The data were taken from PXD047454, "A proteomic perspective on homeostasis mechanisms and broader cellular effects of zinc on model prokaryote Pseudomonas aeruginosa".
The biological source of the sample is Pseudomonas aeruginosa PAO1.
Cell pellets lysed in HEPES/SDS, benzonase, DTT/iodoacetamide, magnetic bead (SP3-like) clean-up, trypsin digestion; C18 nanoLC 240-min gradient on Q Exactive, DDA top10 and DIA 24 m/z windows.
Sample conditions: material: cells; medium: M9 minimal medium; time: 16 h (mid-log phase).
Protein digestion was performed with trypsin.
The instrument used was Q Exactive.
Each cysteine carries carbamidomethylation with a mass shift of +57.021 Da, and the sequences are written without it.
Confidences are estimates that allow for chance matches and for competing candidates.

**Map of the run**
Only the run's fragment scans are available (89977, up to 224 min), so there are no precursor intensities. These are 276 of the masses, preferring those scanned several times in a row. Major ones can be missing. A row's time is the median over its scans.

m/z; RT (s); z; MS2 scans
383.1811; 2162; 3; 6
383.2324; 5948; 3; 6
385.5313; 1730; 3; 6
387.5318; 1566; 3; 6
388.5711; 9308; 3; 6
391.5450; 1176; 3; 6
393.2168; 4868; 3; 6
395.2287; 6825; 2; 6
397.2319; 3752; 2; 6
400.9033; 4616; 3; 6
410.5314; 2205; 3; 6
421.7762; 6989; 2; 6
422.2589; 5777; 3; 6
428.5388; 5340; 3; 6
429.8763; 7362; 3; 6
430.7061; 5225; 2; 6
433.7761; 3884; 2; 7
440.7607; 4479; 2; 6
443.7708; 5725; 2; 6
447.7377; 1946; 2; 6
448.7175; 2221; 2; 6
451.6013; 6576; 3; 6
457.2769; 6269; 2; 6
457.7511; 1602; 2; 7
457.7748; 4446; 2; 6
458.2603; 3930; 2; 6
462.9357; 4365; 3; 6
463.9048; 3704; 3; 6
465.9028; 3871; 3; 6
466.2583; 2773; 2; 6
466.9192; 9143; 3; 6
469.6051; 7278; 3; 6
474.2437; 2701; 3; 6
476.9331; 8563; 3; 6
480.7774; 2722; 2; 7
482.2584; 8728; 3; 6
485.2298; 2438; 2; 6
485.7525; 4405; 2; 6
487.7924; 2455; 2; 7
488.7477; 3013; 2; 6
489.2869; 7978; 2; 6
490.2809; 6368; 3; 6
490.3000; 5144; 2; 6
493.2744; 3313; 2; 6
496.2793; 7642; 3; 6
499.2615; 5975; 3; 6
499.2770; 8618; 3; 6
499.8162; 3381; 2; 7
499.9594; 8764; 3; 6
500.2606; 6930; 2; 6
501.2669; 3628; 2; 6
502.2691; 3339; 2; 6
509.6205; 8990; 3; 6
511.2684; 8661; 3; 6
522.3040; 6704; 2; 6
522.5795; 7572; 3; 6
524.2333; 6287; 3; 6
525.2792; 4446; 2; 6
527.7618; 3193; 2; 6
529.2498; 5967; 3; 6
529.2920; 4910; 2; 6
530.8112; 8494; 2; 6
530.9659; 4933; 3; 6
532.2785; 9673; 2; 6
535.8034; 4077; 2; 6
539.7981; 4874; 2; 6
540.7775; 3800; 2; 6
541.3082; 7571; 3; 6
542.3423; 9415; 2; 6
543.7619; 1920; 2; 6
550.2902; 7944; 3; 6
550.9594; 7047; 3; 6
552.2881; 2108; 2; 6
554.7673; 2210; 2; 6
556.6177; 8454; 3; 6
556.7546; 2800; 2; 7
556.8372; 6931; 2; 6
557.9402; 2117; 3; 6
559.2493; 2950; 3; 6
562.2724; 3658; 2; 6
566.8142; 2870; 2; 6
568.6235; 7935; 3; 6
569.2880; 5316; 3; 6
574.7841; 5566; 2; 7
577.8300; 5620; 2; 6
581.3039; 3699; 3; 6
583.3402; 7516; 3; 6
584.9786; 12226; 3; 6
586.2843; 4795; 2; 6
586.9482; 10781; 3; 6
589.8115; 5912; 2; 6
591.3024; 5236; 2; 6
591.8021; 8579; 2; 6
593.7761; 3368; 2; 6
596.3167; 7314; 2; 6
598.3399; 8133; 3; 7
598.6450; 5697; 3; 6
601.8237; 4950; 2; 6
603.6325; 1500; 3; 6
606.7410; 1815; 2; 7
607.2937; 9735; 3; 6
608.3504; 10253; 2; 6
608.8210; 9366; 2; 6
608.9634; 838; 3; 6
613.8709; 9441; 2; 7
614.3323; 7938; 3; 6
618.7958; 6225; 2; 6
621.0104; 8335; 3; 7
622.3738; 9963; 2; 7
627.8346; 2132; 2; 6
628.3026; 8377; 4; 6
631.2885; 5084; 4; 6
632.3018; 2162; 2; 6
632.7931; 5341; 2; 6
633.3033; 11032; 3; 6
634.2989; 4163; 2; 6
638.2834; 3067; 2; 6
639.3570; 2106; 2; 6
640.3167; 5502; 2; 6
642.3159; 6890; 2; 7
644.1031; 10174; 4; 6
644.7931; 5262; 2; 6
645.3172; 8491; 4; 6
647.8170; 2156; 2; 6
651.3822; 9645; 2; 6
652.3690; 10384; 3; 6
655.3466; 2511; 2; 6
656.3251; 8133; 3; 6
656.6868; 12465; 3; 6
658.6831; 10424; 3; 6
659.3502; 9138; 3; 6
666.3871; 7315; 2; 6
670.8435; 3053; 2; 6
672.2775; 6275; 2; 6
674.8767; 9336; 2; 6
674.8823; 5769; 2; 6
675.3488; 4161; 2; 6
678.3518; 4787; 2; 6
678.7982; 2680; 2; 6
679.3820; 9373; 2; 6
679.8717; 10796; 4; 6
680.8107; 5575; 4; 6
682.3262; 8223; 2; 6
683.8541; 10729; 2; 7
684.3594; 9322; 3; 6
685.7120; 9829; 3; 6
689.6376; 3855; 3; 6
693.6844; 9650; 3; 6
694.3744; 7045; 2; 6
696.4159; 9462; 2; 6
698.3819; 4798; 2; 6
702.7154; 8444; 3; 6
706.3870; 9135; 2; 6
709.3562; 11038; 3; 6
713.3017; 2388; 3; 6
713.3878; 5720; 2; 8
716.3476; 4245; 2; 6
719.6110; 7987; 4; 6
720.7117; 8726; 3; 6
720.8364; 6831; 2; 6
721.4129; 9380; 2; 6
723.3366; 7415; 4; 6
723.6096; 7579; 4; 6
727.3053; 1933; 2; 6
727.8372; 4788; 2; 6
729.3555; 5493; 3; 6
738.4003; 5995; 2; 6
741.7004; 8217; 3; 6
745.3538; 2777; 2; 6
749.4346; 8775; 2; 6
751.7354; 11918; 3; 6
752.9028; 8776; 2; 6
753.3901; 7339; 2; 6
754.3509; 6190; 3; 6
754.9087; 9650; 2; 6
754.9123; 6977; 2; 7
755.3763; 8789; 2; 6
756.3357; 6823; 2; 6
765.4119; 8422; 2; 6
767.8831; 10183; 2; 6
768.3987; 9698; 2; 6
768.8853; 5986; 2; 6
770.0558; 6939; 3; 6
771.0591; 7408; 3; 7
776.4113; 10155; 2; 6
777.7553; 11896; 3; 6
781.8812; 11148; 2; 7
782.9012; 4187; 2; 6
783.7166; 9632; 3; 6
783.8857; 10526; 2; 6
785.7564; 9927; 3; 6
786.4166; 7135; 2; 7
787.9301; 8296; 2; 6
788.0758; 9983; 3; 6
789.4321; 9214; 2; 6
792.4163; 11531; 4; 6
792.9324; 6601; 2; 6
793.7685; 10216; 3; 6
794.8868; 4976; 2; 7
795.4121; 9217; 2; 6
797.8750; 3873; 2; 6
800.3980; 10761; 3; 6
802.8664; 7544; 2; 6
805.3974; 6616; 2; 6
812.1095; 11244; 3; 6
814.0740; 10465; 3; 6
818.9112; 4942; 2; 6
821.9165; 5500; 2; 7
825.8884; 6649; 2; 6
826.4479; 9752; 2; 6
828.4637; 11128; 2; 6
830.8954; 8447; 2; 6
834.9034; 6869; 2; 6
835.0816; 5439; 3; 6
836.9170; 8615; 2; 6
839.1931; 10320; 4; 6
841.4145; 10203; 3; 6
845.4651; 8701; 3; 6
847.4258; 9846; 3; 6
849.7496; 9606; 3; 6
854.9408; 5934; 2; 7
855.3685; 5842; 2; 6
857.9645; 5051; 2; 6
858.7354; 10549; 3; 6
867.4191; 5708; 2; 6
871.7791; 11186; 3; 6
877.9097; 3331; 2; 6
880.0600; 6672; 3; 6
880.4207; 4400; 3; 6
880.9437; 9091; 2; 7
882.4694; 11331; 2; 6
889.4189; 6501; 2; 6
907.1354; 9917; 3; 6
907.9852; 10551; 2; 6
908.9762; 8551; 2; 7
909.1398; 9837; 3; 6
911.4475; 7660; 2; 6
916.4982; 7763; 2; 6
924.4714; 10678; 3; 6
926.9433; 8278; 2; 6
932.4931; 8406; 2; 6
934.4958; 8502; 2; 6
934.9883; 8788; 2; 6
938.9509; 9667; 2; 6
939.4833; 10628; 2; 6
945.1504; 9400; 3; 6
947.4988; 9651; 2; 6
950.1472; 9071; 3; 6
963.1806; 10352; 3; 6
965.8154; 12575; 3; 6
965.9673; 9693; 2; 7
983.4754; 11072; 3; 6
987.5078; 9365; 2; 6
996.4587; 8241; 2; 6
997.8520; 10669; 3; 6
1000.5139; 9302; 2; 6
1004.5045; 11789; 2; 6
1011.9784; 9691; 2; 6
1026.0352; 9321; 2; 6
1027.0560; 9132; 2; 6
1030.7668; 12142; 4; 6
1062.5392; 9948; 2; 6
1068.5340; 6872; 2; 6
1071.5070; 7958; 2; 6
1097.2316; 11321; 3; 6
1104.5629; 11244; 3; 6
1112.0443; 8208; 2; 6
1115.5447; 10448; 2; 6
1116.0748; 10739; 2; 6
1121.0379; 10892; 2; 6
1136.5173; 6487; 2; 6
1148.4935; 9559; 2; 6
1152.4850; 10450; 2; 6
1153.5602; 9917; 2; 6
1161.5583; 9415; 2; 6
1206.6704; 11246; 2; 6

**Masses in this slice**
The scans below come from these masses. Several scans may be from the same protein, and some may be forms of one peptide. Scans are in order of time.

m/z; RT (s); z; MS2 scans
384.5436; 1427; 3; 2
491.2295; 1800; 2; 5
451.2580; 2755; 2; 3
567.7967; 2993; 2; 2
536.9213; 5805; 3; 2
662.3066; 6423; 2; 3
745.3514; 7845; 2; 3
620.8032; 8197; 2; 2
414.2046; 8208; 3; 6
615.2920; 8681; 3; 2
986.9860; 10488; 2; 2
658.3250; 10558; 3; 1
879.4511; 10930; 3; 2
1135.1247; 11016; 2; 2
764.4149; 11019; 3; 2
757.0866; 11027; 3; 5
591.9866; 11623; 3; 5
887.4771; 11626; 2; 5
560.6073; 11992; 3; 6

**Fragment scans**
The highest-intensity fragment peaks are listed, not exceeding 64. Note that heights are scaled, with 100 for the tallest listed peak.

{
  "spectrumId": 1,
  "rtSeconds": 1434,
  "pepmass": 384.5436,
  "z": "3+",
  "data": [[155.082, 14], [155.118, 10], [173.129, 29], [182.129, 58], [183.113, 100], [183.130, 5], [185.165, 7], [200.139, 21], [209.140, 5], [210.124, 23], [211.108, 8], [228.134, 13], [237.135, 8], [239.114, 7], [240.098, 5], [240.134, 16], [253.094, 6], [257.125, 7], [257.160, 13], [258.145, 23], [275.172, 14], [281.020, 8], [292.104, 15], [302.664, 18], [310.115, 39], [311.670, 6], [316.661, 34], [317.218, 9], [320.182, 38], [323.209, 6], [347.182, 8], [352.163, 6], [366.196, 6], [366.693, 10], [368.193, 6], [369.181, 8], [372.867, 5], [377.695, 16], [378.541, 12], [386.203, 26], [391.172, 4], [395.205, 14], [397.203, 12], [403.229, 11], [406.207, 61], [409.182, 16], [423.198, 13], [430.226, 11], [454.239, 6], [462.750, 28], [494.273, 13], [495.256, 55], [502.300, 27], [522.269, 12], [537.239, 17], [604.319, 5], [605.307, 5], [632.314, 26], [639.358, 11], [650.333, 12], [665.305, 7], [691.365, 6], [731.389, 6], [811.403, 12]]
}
Explained peaks:
y2 275.172
y3 403.229
y4 502.300
y5 639.358
y5++ 320.182
y6++ 377.695
y7 811.403
y7++ 406.207
y8++ 462.750
b2 228.134
b6 650.333
y2-H2O 257.160
y2-NH3 258.145
y3-NH3 386.203
y5-NH3++ 311.670
y6-NH3++ 369.181
y7-H2O++ 397.203
y8-NH3++ 454.239
b2-H2O 210.124
b2-NH3 211.108
b3-H2O 323.209
b5-H2O 495.256
b6-H2O 632.314
b6-H2O++ 316.661
b7-H2O 731.389
b7-H2O++ 366.196
b7-NH3++ 366.693
b8-H2O++ 430.226
a2 200.139
prec-H2O+++ 378.541
int. HV-CO 209.140
int. HV 237.135
int. DH 253.094
int. QQ 257.125
int. GDH 310.115
int. DHV 352.163
int. GDHV 409.182
int. LGDH 423.198
Candidate: QVLGDHVQQK
Estimated confidence: 99%
Runners-up: nothing close

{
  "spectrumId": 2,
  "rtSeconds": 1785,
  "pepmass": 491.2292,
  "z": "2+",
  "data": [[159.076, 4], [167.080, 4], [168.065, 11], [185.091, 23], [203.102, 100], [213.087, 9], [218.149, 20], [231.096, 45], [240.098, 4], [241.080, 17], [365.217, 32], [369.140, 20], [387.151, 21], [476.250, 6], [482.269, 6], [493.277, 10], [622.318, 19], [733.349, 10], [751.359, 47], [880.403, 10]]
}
Explained peaks:
y2 218.149
y3 365.217
y4 493.277
y5 622.318
y6 751.359
y7 880.403
b2 231.096
y4-NH3 476.250
y6-H2O 733.349
b2-H2O 213.087
a2 203.102
int. EEQ-H2O 369.140
int. EEQ 387.151
Candidate: TEEEQFAK
Estimated confidence: 99%
Runners-up: nothing close

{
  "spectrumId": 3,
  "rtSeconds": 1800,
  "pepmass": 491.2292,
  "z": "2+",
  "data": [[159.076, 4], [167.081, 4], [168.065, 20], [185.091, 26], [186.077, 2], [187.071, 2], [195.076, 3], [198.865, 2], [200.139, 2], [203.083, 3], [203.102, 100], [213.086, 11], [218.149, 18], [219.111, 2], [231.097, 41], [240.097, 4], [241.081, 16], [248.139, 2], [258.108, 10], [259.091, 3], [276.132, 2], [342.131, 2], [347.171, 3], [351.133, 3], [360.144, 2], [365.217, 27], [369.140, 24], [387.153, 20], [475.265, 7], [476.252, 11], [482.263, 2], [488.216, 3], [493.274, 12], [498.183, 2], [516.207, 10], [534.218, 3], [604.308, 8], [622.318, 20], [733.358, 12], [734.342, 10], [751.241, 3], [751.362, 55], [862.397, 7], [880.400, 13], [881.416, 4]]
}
Same precursor as scan 2 and at about the same time. Recurring here: that scan's b2, y2, y3, y4, y5, y6 and y7.
Explained peaks:
y2 218.149
y3 365.217
y4 493.274
y5 622.318
y6 751.362
y7 880.400
b2 231.097
b3 360.144
y2-H2O 200.139
y4-H2O 475.265
y4-NH3 476.252
y5-H2O 604.308
y6-H2O 733.358
y6-NH3 734.342
y7-H2O 862.397
b2-H2O 213.086
b3-H2O 342.131
a2 203.102
int. FA 219.111
int. EQ-H2O 240.097
int. EE-H2O 241.081
int. QF-CO 248.139
int. EQ 258.108
int. EE 259.091
int. QF 276.132
int. QFA 347.171
int. EEQF 534.218
Candidate: TEEEQFAK
Estimated confidence: 99%
Runners-up: nothing close

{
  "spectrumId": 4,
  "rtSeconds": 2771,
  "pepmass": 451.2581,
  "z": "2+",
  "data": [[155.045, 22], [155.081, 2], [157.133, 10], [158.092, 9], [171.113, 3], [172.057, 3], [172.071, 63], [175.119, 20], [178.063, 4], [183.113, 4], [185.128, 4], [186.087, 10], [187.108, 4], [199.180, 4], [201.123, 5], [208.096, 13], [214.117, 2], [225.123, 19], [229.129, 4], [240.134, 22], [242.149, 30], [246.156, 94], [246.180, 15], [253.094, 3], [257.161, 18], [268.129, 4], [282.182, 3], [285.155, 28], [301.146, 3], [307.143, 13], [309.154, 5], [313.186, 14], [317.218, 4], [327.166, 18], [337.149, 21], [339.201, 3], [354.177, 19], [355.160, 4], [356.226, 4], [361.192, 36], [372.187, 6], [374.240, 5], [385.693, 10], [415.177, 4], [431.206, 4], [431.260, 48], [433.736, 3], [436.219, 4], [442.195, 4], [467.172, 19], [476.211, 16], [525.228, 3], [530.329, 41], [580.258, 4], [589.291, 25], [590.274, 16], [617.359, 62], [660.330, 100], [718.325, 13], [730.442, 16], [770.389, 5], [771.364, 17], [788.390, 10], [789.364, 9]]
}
Explained peaks:
y2 246.180
y3 317.218
y4 374.240
y5 431.260
y6 530.329
y7 617.359
y8 730.442
b2 172.071
b3 285.155
b4 372.187
y4-H2O 356.226
b2-NH3 155.045
b3-NH3 268.129
b4-H2O 354.177
b4-NH3 355.160
a3 257.161
int. GGA 186.087
int. VGG 214.117
Candidate: GNLSVGGAVK
Estimated confidence: 99%
Runners-up: nothing close
Probable second peptide in the scan: LQALDDAR, 2+, precursor 451.24. Ions: y1 175.119, b2 242.149, y2 246.156, b3 313.186, y4 476.211, y5 589.291, y6 660.330, y7 788.390

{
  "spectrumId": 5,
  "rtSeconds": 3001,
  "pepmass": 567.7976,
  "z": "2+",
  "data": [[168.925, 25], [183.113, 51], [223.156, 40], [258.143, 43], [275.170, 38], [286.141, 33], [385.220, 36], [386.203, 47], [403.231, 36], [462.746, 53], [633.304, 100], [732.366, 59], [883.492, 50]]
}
Relative to scan 1, the neutral mass is about 17.03 Da lighter. The peaks in common include that scan's y2, y3 and y8++. Moved by the same mass: scan 1's b6 to 633.304.
Explained peaks:
y2 275.170
y3 403.231
y8++ 462.746
b6 633.304
b7 732.366
y2-NH3 258.143
y3-H2O 385.220
y3-NH3 386.203
a2 183.113
int. LGD 286.141
Candidate: [-17.0265]-QVLGDHVQQK
Estimated confidence: 90%
Runners-up: nothing close

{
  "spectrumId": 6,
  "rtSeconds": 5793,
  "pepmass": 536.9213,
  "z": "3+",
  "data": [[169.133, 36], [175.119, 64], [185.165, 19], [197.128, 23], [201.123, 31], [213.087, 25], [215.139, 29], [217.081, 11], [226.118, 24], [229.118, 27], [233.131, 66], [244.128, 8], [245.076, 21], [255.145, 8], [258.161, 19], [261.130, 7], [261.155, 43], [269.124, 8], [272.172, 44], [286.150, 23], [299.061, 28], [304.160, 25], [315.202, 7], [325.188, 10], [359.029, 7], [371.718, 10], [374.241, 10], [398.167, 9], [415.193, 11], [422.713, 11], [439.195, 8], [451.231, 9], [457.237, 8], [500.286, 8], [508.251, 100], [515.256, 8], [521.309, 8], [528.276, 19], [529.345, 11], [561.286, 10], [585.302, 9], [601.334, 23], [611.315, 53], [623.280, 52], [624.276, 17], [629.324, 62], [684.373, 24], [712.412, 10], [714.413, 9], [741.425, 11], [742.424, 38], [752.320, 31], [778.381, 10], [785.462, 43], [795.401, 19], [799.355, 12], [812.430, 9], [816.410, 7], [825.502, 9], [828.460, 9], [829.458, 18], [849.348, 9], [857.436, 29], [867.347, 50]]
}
Explained peaks:
y1 175.119
y2 304.160
y3 451.231
y3++ 226.118
y4 508.251
y5 623.280
y6 752.320
y7 867.347
b2 286.150
b3 415.193
b4 528.276
b5 629.324
b7 857.436
b2-NH3 269.124
b3-NH3 398.167
b5-H2O 611.315
a5 601.334
int. LT-H2O 197.128
int. ID-CO 201.123
int. LT 215.139
int. DE-CO 217.081
int. ID 229.118
int. DE 245.076
Candidate: ERELTIDEDGFER
Estimated confidence: 99%
Runners-up: nothing close

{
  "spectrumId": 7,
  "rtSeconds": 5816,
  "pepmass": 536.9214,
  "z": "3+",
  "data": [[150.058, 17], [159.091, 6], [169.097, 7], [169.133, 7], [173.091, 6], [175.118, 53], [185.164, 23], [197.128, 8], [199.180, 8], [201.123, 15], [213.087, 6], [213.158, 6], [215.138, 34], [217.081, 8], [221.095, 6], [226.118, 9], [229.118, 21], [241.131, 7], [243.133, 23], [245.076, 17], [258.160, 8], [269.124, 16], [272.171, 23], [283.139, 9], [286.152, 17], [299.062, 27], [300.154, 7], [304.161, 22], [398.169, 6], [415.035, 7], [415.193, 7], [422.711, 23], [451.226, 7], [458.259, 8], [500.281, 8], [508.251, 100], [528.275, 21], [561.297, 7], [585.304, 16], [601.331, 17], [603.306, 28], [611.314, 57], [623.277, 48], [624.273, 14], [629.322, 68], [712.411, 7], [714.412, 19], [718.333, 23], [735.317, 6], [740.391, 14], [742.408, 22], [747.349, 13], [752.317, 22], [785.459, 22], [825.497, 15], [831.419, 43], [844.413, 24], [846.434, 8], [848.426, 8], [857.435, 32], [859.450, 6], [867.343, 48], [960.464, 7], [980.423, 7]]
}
Same precursor as scan 6 and at about the same time. Recurring here: scan 6's y1, y2, y3, y3++, y4, y5, y6 and y7.
Explained peaks:
y1 175.118
y2 304.161
y3 451.226
y3++ 226.118
y4 508.251
y5 623.277
y6 752.317
y7 867.343
y8 980.423
b2 286.152
b3 415.193
b4 528.275
b5 629.322
b6 742.408
b7 857.435
b2-NH3 269.124
b3-NH3 398.169
b5-H2O 611.314
a4 500.281
a5 601.331
a6 714.412
int. LT-H2O 197.128
int. ID-CO 201.123
int. LT 215.138
int. DE-CO 217.081
int. ID 229.118
int. EL 243.133
int. DE 245.076
Candidate: ERELTIDEDGFER
Estimated confidence: 99%
Runners-up: nothing close

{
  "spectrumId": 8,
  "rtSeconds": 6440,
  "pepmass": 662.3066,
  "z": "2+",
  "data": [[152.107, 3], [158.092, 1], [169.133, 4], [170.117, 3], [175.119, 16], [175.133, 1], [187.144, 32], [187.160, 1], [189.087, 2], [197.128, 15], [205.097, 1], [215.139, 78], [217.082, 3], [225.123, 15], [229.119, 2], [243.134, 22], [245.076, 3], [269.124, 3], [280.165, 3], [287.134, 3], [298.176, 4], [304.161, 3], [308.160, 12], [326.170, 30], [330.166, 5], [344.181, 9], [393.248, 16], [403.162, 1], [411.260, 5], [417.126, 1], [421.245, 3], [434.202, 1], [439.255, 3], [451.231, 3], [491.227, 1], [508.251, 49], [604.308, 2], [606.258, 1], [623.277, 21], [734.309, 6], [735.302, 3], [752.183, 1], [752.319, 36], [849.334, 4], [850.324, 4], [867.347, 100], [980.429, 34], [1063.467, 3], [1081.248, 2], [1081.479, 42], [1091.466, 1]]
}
Compared with scan 6, the neutral mass is about 285.14 Da lighter. Shared peaks include scan 6's y1, y2, y3, y4, y5, y6 and y7. Moved by the same mass: that scan's b4 to 243.134 (b2 here), b5 to 344.181 (b3 here).
Explained peaks:
y1 175.119
y2 304.161
y3 451.231
y4 508.251
y5 623.277
y6 752.319
y7 867.347
y8 980.429
y9 1081.479
b2 243.134
b3 344.181
y1-NH3 158.092
y2-NH3 287.134
y3-NH3 434.202
y4-NH3 491.227
y6-H2O 734.309
y7-H2O 849.334
y7-NH3 850.324
y9-H2O 1063.467
b2-H2O 225.123
b3-H2O 326.170
b4-H2O 439.255
a2 215.139
int. GF 205.097
int. DE-CO 217.082
int. ID 229.119
int. DE 245.076
int. TID 330.166
int. DEDG 417.126
Candidate: ELTIDEDGFER
Estimated confidence: 99%
Runners-up: nothing close

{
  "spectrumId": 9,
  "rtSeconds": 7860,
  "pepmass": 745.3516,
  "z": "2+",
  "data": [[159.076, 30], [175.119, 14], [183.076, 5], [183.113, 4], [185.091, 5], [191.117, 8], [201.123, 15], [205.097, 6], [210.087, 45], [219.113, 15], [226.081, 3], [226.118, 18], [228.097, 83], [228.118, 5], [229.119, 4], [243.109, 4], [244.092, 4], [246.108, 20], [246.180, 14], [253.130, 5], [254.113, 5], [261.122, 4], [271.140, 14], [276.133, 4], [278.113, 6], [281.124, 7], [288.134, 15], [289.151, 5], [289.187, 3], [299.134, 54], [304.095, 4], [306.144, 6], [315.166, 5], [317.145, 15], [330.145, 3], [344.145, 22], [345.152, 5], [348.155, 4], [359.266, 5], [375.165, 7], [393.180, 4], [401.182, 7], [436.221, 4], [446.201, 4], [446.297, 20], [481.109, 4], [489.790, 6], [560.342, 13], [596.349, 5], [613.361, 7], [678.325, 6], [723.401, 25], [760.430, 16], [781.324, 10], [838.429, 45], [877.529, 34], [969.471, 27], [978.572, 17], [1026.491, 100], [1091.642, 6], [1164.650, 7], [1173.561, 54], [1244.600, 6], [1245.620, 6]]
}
Explained peaks:
y2 246.180
y3 359.266
y4 446.297
y5 560.342
y6 723.401
y7 838.429
y8 969.471
y9 1026.491
y10 1173.561
y11 1244.600
b2 159.076
b3 246.108
b4 317.145
b3-H2O 228.097
b4-H2O 299.134
b5-H2O 446.201
a4 289.151
int. SL-H2O 183.113
int. AF-CO 191.117
int. SL 201.123
int. FG 205.097
int. AF 219.113
int. AFG 276.133
int. YN 278.113
int. SAF-H2O 288.134
int. GMD 304.095
int. SAF 306.144
int. NSL 315.166
Candidate: ASSAFGMDYNSLVK
Estimated confidence: 99%
Runners-up: nothing close

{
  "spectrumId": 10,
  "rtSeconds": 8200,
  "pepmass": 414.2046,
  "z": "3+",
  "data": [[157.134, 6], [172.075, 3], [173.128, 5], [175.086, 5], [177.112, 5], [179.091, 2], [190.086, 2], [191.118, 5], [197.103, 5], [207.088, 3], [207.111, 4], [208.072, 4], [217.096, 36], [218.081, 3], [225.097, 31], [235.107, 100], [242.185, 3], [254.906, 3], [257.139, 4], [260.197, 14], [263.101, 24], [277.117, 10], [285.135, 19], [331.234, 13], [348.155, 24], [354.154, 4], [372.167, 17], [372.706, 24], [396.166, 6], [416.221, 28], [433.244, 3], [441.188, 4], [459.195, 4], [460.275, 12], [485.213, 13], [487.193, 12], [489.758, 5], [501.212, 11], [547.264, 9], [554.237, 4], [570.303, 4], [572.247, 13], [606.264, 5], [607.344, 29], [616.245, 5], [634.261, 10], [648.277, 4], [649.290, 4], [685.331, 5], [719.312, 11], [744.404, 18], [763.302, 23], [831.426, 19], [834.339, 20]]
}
Explained peaks:
y2 260.197
y3 331.234
y4 460.275
y5 607.344
y6 744.404
y6++ 372.706
y7++ 416.221
y8++ 489.758
y9++ 547.264
b2 263.101
b5 634.261
y2-H2O 242.185
b5-H2O 616.245
a2 235.107
a5 606.264
int. SH-CO 197.103
int. SH-H2O 207.088
int. SH 225.097
int. HF-CO 257.139
int. FE 277.117
int. HF 285.135
int. FEA 348.155
int. FSH-H2O 354.154
int. FSH 372.167
int. HFEA 485.213
int. DFSH 487.193
int. SHFE 501.212
Candidate: FDFSHFEAIK
Estimated confidence: 99%
Runners-up: nothing close

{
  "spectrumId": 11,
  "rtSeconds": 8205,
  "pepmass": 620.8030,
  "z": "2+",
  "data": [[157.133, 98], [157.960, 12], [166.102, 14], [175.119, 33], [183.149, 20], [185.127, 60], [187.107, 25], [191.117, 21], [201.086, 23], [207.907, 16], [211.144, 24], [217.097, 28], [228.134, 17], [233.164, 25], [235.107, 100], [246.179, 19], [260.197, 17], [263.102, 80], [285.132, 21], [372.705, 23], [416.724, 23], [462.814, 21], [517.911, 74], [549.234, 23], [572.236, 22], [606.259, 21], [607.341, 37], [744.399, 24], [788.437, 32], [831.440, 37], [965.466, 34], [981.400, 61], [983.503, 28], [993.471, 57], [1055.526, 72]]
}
Same neutral mass as scan 10, in a different charge state and at about the same time. Recurring here: that scan's b2, y2, y5, y6 and y6++.
Explained peaks:
y2 260.197
y5 607.341
y6 744.399
y6++ 372.705
y7 831.440
b2 263.102
b8 981.400
a2 235.107
Candidate: FDFSHFEAIK
Estimated confidence: 99%
Runners-up: nothing close

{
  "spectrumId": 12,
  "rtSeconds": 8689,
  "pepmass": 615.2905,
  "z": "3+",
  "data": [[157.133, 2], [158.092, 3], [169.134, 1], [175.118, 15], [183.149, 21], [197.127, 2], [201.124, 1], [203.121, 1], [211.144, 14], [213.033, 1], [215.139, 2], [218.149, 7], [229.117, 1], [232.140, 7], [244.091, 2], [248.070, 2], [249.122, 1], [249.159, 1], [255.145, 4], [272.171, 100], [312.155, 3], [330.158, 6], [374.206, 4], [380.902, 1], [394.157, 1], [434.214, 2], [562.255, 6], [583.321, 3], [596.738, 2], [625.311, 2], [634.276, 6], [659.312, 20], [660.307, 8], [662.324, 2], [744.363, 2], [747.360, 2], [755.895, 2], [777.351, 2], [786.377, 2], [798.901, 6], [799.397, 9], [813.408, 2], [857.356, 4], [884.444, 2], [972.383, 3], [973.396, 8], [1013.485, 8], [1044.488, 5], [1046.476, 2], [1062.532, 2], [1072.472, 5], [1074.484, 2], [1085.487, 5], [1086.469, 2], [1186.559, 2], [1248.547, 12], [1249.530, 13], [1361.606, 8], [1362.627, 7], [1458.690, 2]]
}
Explained peaks:
y1 175.118
y2 232.140
y5 562.255
y6 659.312
y6++ 330.158
y12++ 625.311
y15++ 798.901
b2 248.070
b9 973.396
b10 1072.472
y1-NH3 158.092
y15++ M+1 799.397
Candidate: SCSFLIADGVLPSNEGR with a sodium ion in place of a proton (+21.982 Da); the site is not settled
Estimated confidence: 90%
Runners-up: nothing close

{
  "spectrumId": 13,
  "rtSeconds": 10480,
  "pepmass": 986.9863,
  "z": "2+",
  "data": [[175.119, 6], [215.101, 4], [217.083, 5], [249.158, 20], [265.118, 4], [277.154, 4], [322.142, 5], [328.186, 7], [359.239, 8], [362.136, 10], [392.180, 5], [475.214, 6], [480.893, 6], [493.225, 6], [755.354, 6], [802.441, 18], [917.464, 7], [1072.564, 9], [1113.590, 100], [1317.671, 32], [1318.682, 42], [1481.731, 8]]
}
Explained peaks:
y1 175.119
y3 359.239
y7 802.441
y8 917.464
y10 1113.590
y12 1317.671
b2 277.154
b3 392.180
b4 493.225
b4-H2O 475.214
a2 249.158
int. VD 215.101
int. DT 217.083
int. TY 265.118
int. VDL 328.186
y12 M+1 1318.682
Candidate: LYDTYGFPVDLTNDIAR
Estimated confidence: 99%
Runners-up: nothing close

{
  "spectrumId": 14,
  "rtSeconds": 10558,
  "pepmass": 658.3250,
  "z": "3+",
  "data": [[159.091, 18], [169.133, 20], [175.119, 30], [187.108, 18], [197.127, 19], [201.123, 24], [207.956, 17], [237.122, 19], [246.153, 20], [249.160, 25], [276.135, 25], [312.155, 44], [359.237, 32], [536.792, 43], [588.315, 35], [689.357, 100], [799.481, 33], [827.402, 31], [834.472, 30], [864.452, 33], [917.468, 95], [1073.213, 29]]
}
Same neutral mass as scan 13, in a different charge state. Recurring here: that scan's y1, y3 and y8.
Explained peaks:
y1 175.119
y2 246.153
y3 359.237
y5 588.315
y6 689.357
y8 917.468
a2 249.160
int. PV-CO 169.133
int. PV 197.127
int. PVD 312.155
Candidate: LYDTYGFPVDLTNDIAR
Estimated confidence: 90%
Runners-up: nothing close

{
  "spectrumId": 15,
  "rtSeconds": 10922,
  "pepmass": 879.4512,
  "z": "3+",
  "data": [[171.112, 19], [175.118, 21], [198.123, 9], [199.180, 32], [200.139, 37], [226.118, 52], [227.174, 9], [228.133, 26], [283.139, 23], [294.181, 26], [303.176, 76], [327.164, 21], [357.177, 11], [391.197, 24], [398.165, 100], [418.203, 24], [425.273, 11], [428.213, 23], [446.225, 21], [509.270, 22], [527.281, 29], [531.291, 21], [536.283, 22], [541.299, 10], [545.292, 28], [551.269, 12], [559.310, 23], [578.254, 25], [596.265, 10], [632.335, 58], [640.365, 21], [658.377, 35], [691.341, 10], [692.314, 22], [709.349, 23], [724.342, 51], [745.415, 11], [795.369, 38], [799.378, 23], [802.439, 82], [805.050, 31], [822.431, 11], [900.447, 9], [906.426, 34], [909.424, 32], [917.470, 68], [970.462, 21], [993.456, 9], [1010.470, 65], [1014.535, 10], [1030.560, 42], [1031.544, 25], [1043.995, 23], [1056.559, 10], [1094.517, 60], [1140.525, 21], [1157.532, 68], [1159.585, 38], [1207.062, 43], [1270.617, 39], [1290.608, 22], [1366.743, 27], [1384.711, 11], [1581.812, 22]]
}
Explained peaks:
y2 294.181
y4 536.283
y6 724.342
y7 795.369
y8 909.424
y9 1010.470
y10 1157.532
y11 1270.617
y14 1581.812
b2 171.112
b6 545.292
b7 658.377
y9-NH3 993.456
y10-NH3 1140.525
b4-H2O 327.164
b6-H2O 527.281
b7-H2O 640.365
int. PAN 283.139
int. PAND 398.165
int. PTLL 425.273
int. PANDPT 596.265
Candidate: VASSSLIPANDPTLLFTNAGMNQFK
Estimated confidence: 99%
Runners-up: nothing close

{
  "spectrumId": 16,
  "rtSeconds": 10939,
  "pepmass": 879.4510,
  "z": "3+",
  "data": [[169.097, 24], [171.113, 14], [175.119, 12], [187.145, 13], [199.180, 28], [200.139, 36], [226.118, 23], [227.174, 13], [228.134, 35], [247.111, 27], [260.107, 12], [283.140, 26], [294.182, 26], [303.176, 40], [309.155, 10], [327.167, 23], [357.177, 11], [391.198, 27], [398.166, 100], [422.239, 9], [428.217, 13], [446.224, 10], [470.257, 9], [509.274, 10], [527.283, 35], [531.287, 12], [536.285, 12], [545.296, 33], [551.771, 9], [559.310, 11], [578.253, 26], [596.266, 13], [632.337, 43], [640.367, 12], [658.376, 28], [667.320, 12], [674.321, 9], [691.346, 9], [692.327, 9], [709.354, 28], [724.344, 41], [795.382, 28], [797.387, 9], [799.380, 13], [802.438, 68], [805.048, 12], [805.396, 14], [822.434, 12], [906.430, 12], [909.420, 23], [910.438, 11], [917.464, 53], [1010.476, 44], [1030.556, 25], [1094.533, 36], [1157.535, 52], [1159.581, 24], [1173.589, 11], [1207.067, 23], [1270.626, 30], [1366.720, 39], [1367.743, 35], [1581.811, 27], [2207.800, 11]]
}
Same precursor as scan 15 and at about the same time. The peaks in common include scan 15's y4, y6, y7, y8, y9, y10, y11 and y14.
Explained peaks:
y2 294.182
y3 422.239
y4 536.285
y5 667.320
y6 724.344
y7 795.382
y8 909.420
y9 1010.476
y10 1157.535
y11 1270.626
y14 1581.811
b2 171.113
b6 545.296
b7 658.376
b14 1366.720
b4-H2O 327.167
b6-H2O 527.283
b7-H2O 640.367
int. AGM 260.107
int. PAN 283.140
int. PAND 398.166
int. PANDPT 596.266
Candidate: VASSSLIPANDPTLLFTNAGMNQFK
Estimated confidence: 99%
Runners-up: nothing close

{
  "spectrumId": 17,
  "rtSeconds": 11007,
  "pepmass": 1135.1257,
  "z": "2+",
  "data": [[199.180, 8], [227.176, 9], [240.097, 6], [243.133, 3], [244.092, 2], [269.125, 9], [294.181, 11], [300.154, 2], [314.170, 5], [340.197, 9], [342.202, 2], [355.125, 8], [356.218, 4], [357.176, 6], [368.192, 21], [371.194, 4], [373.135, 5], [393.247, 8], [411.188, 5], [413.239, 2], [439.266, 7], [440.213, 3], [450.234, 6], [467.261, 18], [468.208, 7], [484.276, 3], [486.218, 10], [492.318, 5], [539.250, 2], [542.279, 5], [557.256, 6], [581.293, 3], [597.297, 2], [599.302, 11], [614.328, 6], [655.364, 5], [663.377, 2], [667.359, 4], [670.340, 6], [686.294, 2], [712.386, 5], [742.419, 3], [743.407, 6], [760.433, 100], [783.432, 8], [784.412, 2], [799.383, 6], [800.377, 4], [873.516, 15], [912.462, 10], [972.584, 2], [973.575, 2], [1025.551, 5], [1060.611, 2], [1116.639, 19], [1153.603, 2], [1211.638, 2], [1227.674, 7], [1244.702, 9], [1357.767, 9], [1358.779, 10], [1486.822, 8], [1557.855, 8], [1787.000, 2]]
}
Explained peaks:
y2 294.181
y3 393.247
y4 492.318
y6 663.377
y7 760.433
y8 873.516
y9 972.584
y11 1116.639
y12 1244.702
y13 1357.767
y14 1486.822
y15 1557.855
b2 227.176
b3 356.218
b4 484.276
b5 599.302
b6 712.386
b7 783.432
b8 912.462
b9 1025.551
b10 1153.603
y7-NH3 743.407
y12-NH3 1227.674
y12-NH3++ 614.328
b5-H2O 581.293
a2 199.180
int. LE 243.133
int. QD 244.092
int. PGN 269.125
int. DLA 300.154
int. LAE 314.170
int. EQD-H2O 355.125
int. QDL 357.176
int. PGNV 368.192
int. LEQ 371.194
int. EQD 373.135
int. PGNVV 467.261
int. LEQD 486.218
y13 M+1 1358.779
Candidate: ILEQDLAELQGSVIPGNVVFK
Estimated confidence: 99%
Runners-up: nothing close

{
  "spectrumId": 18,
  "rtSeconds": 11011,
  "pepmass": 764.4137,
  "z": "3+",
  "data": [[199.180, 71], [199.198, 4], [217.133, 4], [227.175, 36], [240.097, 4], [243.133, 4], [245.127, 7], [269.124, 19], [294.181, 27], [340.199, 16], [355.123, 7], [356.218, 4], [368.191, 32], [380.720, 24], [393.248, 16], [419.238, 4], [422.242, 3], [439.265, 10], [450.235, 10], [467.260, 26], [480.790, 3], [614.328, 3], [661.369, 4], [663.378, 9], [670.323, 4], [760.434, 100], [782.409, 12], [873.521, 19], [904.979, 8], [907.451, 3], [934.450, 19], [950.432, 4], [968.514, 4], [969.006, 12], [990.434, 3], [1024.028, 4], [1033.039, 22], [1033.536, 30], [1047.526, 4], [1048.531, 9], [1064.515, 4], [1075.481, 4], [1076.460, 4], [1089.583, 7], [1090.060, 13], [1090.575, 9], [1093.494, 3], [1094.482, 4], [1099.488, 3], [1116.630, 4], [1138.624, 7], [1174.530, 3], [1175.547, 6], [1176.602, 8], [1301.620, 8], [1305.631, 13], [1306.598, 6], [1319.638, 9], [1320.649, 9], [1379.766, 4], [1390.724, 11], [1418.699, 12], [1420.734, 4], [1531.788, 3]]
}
Against scan 17, this peptide measures about 21.98 Da heavier. Recurring here: that scan's b2, b3, y2, y3, y6, y7, y8 and y11. Moved by the same mass: that scan's b8 to 934.450, b9 to 1047.526.
Explained peaks:
y2 294.181
y3 393.248
y6 663.378
y7 760.434
y7++ 380.720
y8 873.521
y11 1116.630
y18++ 968.514
y19++ 1033.039
y20++ 1089.583
b2 227.175
b3 356.218
b8 934.450
b9 1047.526
b12 1319.638
b13 1418.699
b14 1531.788
y12-NH3++ 614.328
y19-H2O++ 1024.028
b12-H2O 1301.620
a2 199.180
a13 1390.724
int. LE 243.133
int. PGN 269.124
int. PGNV 368.191
int. PGNVV 467.260
y19++ M+1 1033.536
b12 M+1 1320.649
Candidate: ILEQDLAELQGSVIPGNVVFK and a sodium ion in place of a proton (+21.982 Da), position not fixed by the fragments
Estimated confidence: 90%
Runners-up: nothing close

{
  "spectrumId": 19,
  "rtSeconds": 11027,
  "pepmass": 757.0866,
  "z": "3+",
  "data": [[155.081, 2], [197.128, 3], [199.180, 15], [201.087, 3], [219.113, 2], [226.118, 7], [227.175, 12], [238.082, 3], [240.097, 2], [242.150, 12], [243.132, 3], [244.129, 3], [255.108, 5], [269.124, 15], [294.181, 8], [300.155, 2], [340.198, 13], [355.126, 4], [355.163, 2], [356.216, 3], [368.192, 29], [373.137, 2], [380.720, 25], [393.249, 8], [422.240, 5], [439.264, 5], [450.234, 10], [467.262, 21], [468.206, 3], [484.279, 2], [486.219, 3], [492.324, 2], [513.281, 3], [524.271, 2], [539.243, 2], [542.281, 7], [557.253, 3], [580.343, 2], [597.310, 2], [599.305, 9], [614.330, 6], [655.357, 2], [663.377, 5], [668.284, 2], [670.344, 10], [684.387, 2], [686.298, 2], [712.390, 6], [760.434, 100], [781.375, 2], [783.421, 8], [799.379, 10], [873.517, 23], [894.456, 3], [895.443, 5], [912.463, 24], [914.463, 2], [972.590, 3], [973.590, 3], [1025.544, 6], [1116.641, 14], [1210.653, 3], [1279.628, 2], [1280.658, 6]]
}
The same neutral mass as scan 17, at another charge and at about the same time. Shared peaks include scan 17's y2, y3, y4, y6, y7, y8, y9 and y11.
Explained peaks:
y2 294.181
y3 393.249
y3++ 197.128
y4 492.324
y6 663.377
y7 760.434
y7++ 380.720
y8 873.517
y9 972.590
y11 1116.641
b2 227.175
b3 356.216
b4 484.279
b5 599.305
b6 712.390
b7 783.421
b8 912.463
b9 1025.544
b11 1210.653
y12-NH3++ 614.330
b8-H2O 894.456
b8-NH3 895.443
b12-H2O 1279.628
b12-NH3 1280.658
a2 199.180
a6 684.387
int. PG 155.081
int. AE 201.087
int. GSV-H2O 226.118
int. LQ 242.150
int. LE 243.132
int. GSV 244.129
int. PGN 269.124
int. DLA 300.155
int. EQD-H2O 355.126
int. PGNV 368.192
int. EQD 373.137
int. PGNVV 467.262
int. LEQD 486.219
y9 M+1 973.590
Candidate: ILEQDLAELQGSVIPGNVVFK
Estimated confidence: 99%
Runners-up: nothing close

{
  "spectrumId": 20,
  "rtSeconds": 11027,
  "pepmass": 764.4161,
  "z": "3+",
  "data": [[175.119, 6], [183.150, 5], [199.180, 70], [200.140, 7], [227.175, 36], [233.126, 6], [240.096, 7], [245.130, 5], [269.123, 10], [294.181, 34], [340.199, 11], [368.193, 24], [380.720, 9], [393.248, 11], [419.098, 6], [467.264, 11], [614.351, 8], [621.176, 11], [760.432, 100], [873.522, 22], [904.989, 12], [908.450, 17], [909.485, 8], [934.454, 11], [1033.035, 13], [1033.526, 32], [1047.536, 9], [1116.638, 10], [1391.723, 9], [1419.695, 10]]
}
Explained peaks:
y2 294.181
y3 393.248
y7 760.432
y7++ 380.720
y8 873.522
y11 1116.638
y19++ 1033.035
b2 227.175
b8 934.454
b9 1047.536
a2 199.180
int. PGN 269.123
int. PGNV 368.193
int. PGNVV 467.264
Candidate: ILEQDLAELQGSVIPGNVVFK and a sodium ion in place of a proton (+21.982 Da), position not fixed by the fragments
Estimated confidence: 40%
Runners-up: nothing close

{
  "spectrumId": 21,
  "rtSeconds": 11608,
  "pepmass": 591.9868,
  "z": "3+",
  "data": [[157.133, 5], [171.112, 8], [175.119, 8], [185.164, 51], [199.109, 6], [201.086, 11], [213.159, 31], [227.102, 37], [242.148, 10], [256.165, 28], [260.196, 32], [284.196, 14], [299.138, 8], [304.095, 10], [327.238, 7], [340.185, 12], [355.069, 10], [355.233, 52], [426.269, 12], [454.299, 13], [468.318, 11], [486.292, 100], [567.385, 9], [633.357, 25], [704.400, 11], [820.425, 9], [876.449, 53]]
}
Explained peaks:
y2 260.196
y4 486.292
y5 633.357
y6 704.400
y8 876.449
b2 213.159
b3 284.196
b4 355.233
b5 468.318
b6 567.385
a2 185.164
a4 327.238
int. VA 171.112
int. PE-CO 199.109
int. AE 201.086
int. PE 227.102
int. VAA 242.148
int. AAL 256.165
int. MGD 304.095
int. PEL 340.185
Candidate: IVAALVAEMGDAFPELK
Estimated confidence: 99%
Runners-up: nothing close

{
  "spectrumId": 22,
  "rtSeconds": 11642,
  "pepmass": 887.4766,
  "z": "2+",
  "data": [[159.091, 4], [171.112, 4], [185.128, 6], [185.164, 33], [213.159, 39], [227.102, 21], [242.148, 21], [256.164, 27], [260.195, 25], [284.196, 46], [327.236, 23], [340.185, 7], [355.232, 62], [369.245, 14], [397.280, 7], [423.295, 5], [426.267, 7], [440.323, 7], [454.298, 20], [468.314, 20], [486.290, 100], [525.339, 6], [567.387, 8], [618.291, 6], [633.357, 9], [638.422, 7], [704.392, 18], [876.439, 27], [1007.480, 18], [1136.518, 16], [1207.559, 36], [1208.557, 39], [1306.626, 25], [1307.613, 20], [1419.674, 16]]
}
The same neutral mass as scan 21, in a different charge state. The peaks in common include that scan's b4, b5, b6, y2, y4, y5, y6 and y8.
Explained peaks:
y2 260.195
y4 486.290
y5 633.357
y6 704.392
y8 876.439
y9 1007.480
y10 1136.518
y11 1207.559
y12 1306.626
b2 213.159
b3 284.196
b4 355.232
b5 468.314
b6 567.387
b7 638.422
a2 185.164
a4 327.236
a5 440.323
int. VA 171.112
int. AL 185.128
int. PE 227.102
int. VAA 242.148
int. AAL 256.164
int. PEL 340.185
y11 M+1 1208.557
Candidate: IVAALVAEMGDAFPELK
Estimated confidence: 99%
Runners-up: nothing close

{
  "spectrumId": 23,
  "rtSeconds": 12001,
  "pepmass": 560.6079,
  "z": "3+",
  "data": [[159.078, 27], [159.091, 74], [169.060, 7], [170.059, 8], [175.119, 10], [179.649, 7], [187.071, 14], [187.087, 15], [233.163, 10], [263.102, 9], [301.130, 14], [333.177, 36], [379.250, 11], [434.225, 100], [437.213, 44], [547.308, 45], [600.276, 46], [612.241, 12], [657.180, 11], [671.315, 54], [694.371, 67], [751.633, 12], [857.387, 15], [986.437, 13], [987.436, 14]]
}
Explained peaks:
y3 333.177
y4 434.225
y5 547.308
y6 694.371
b2 187.071
b4 437.213
b5 600.276
b6 671.315
b7 857.387
b8 986.437
b2-H2O 169.060
a2 159.078
int. HY 301.130
immonium W 159.091
b8 M+1 987.436
Candidate: DAIHYAWEFLTGEK
Estimated confidence: 99%
Runners-up: nothing close

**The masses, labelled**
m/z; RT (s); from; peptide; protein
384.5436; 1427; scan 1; QVLGDHVQQK; alaS
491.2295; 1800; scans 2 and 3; TEEEQFAK; alaS
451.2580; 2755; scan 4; GNLSVGGAVK; alaS
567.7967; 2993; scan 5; [-17.0265]-QVLGDHVQQK; alaS
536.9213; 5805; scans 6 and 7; ERELTIDEDGFER; alaS
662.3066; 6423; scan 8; ELTIDEDGFER; alaS
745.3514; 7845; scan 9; ASSAFGMDYNSLVK; alaS
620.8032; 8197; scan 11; FDFSHFEAIK; alaS
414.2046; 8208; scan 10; FDFSHFEAIK; alaS
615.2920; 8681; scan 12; SCSFLIADGVLPSNEGR plus a sodium ion in place of a proton (+21.982 Da), site not determined; alaS
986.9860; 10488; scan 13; LYDTYGFPVDLTNDIAR; alaS
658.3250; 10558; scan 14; LYDTYGFPVDLTNDIAR; alaS
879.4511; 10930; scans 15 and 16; VASSSLIPANDPTLLFTNAGMNQFK; alaS
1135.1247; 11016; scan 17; ILEQDLAELQGSVIPGNVVFK; alaS
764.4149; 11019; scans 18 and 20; ILEQDLAELQGSVIPGNVVFK and a sodium ion in place of a proton (+21.982 Da), position not fixed by the fragments; alaS
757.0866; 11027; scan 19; ILEQDLAELQGSVIPGNVVFK; alaS
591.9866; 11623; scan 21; IVAALVAEMGDAFPELK; alaS
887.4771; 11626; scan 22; IVAALVAEMGDAFPELK; alaS
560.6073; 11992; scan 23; DAIHYAWEFLTGEK; alaS

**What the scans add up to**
- Scans 1, 2, 3, 4, 5, 6, 7, 8, 9, 10, 11, 12, 13, 14, 15, 16, 17, 18, 19, 21, 22 and 23: 13 peptides of Alanine--tRNA ligase (alaS, Q9I553). These scans cover residues 22-46, 104-117, 288-304, 332-348, 360-367, 375-425, 436-449, 538-547, 574-583 and 594-603 of its 874 residues. Scan 20 may belong here too.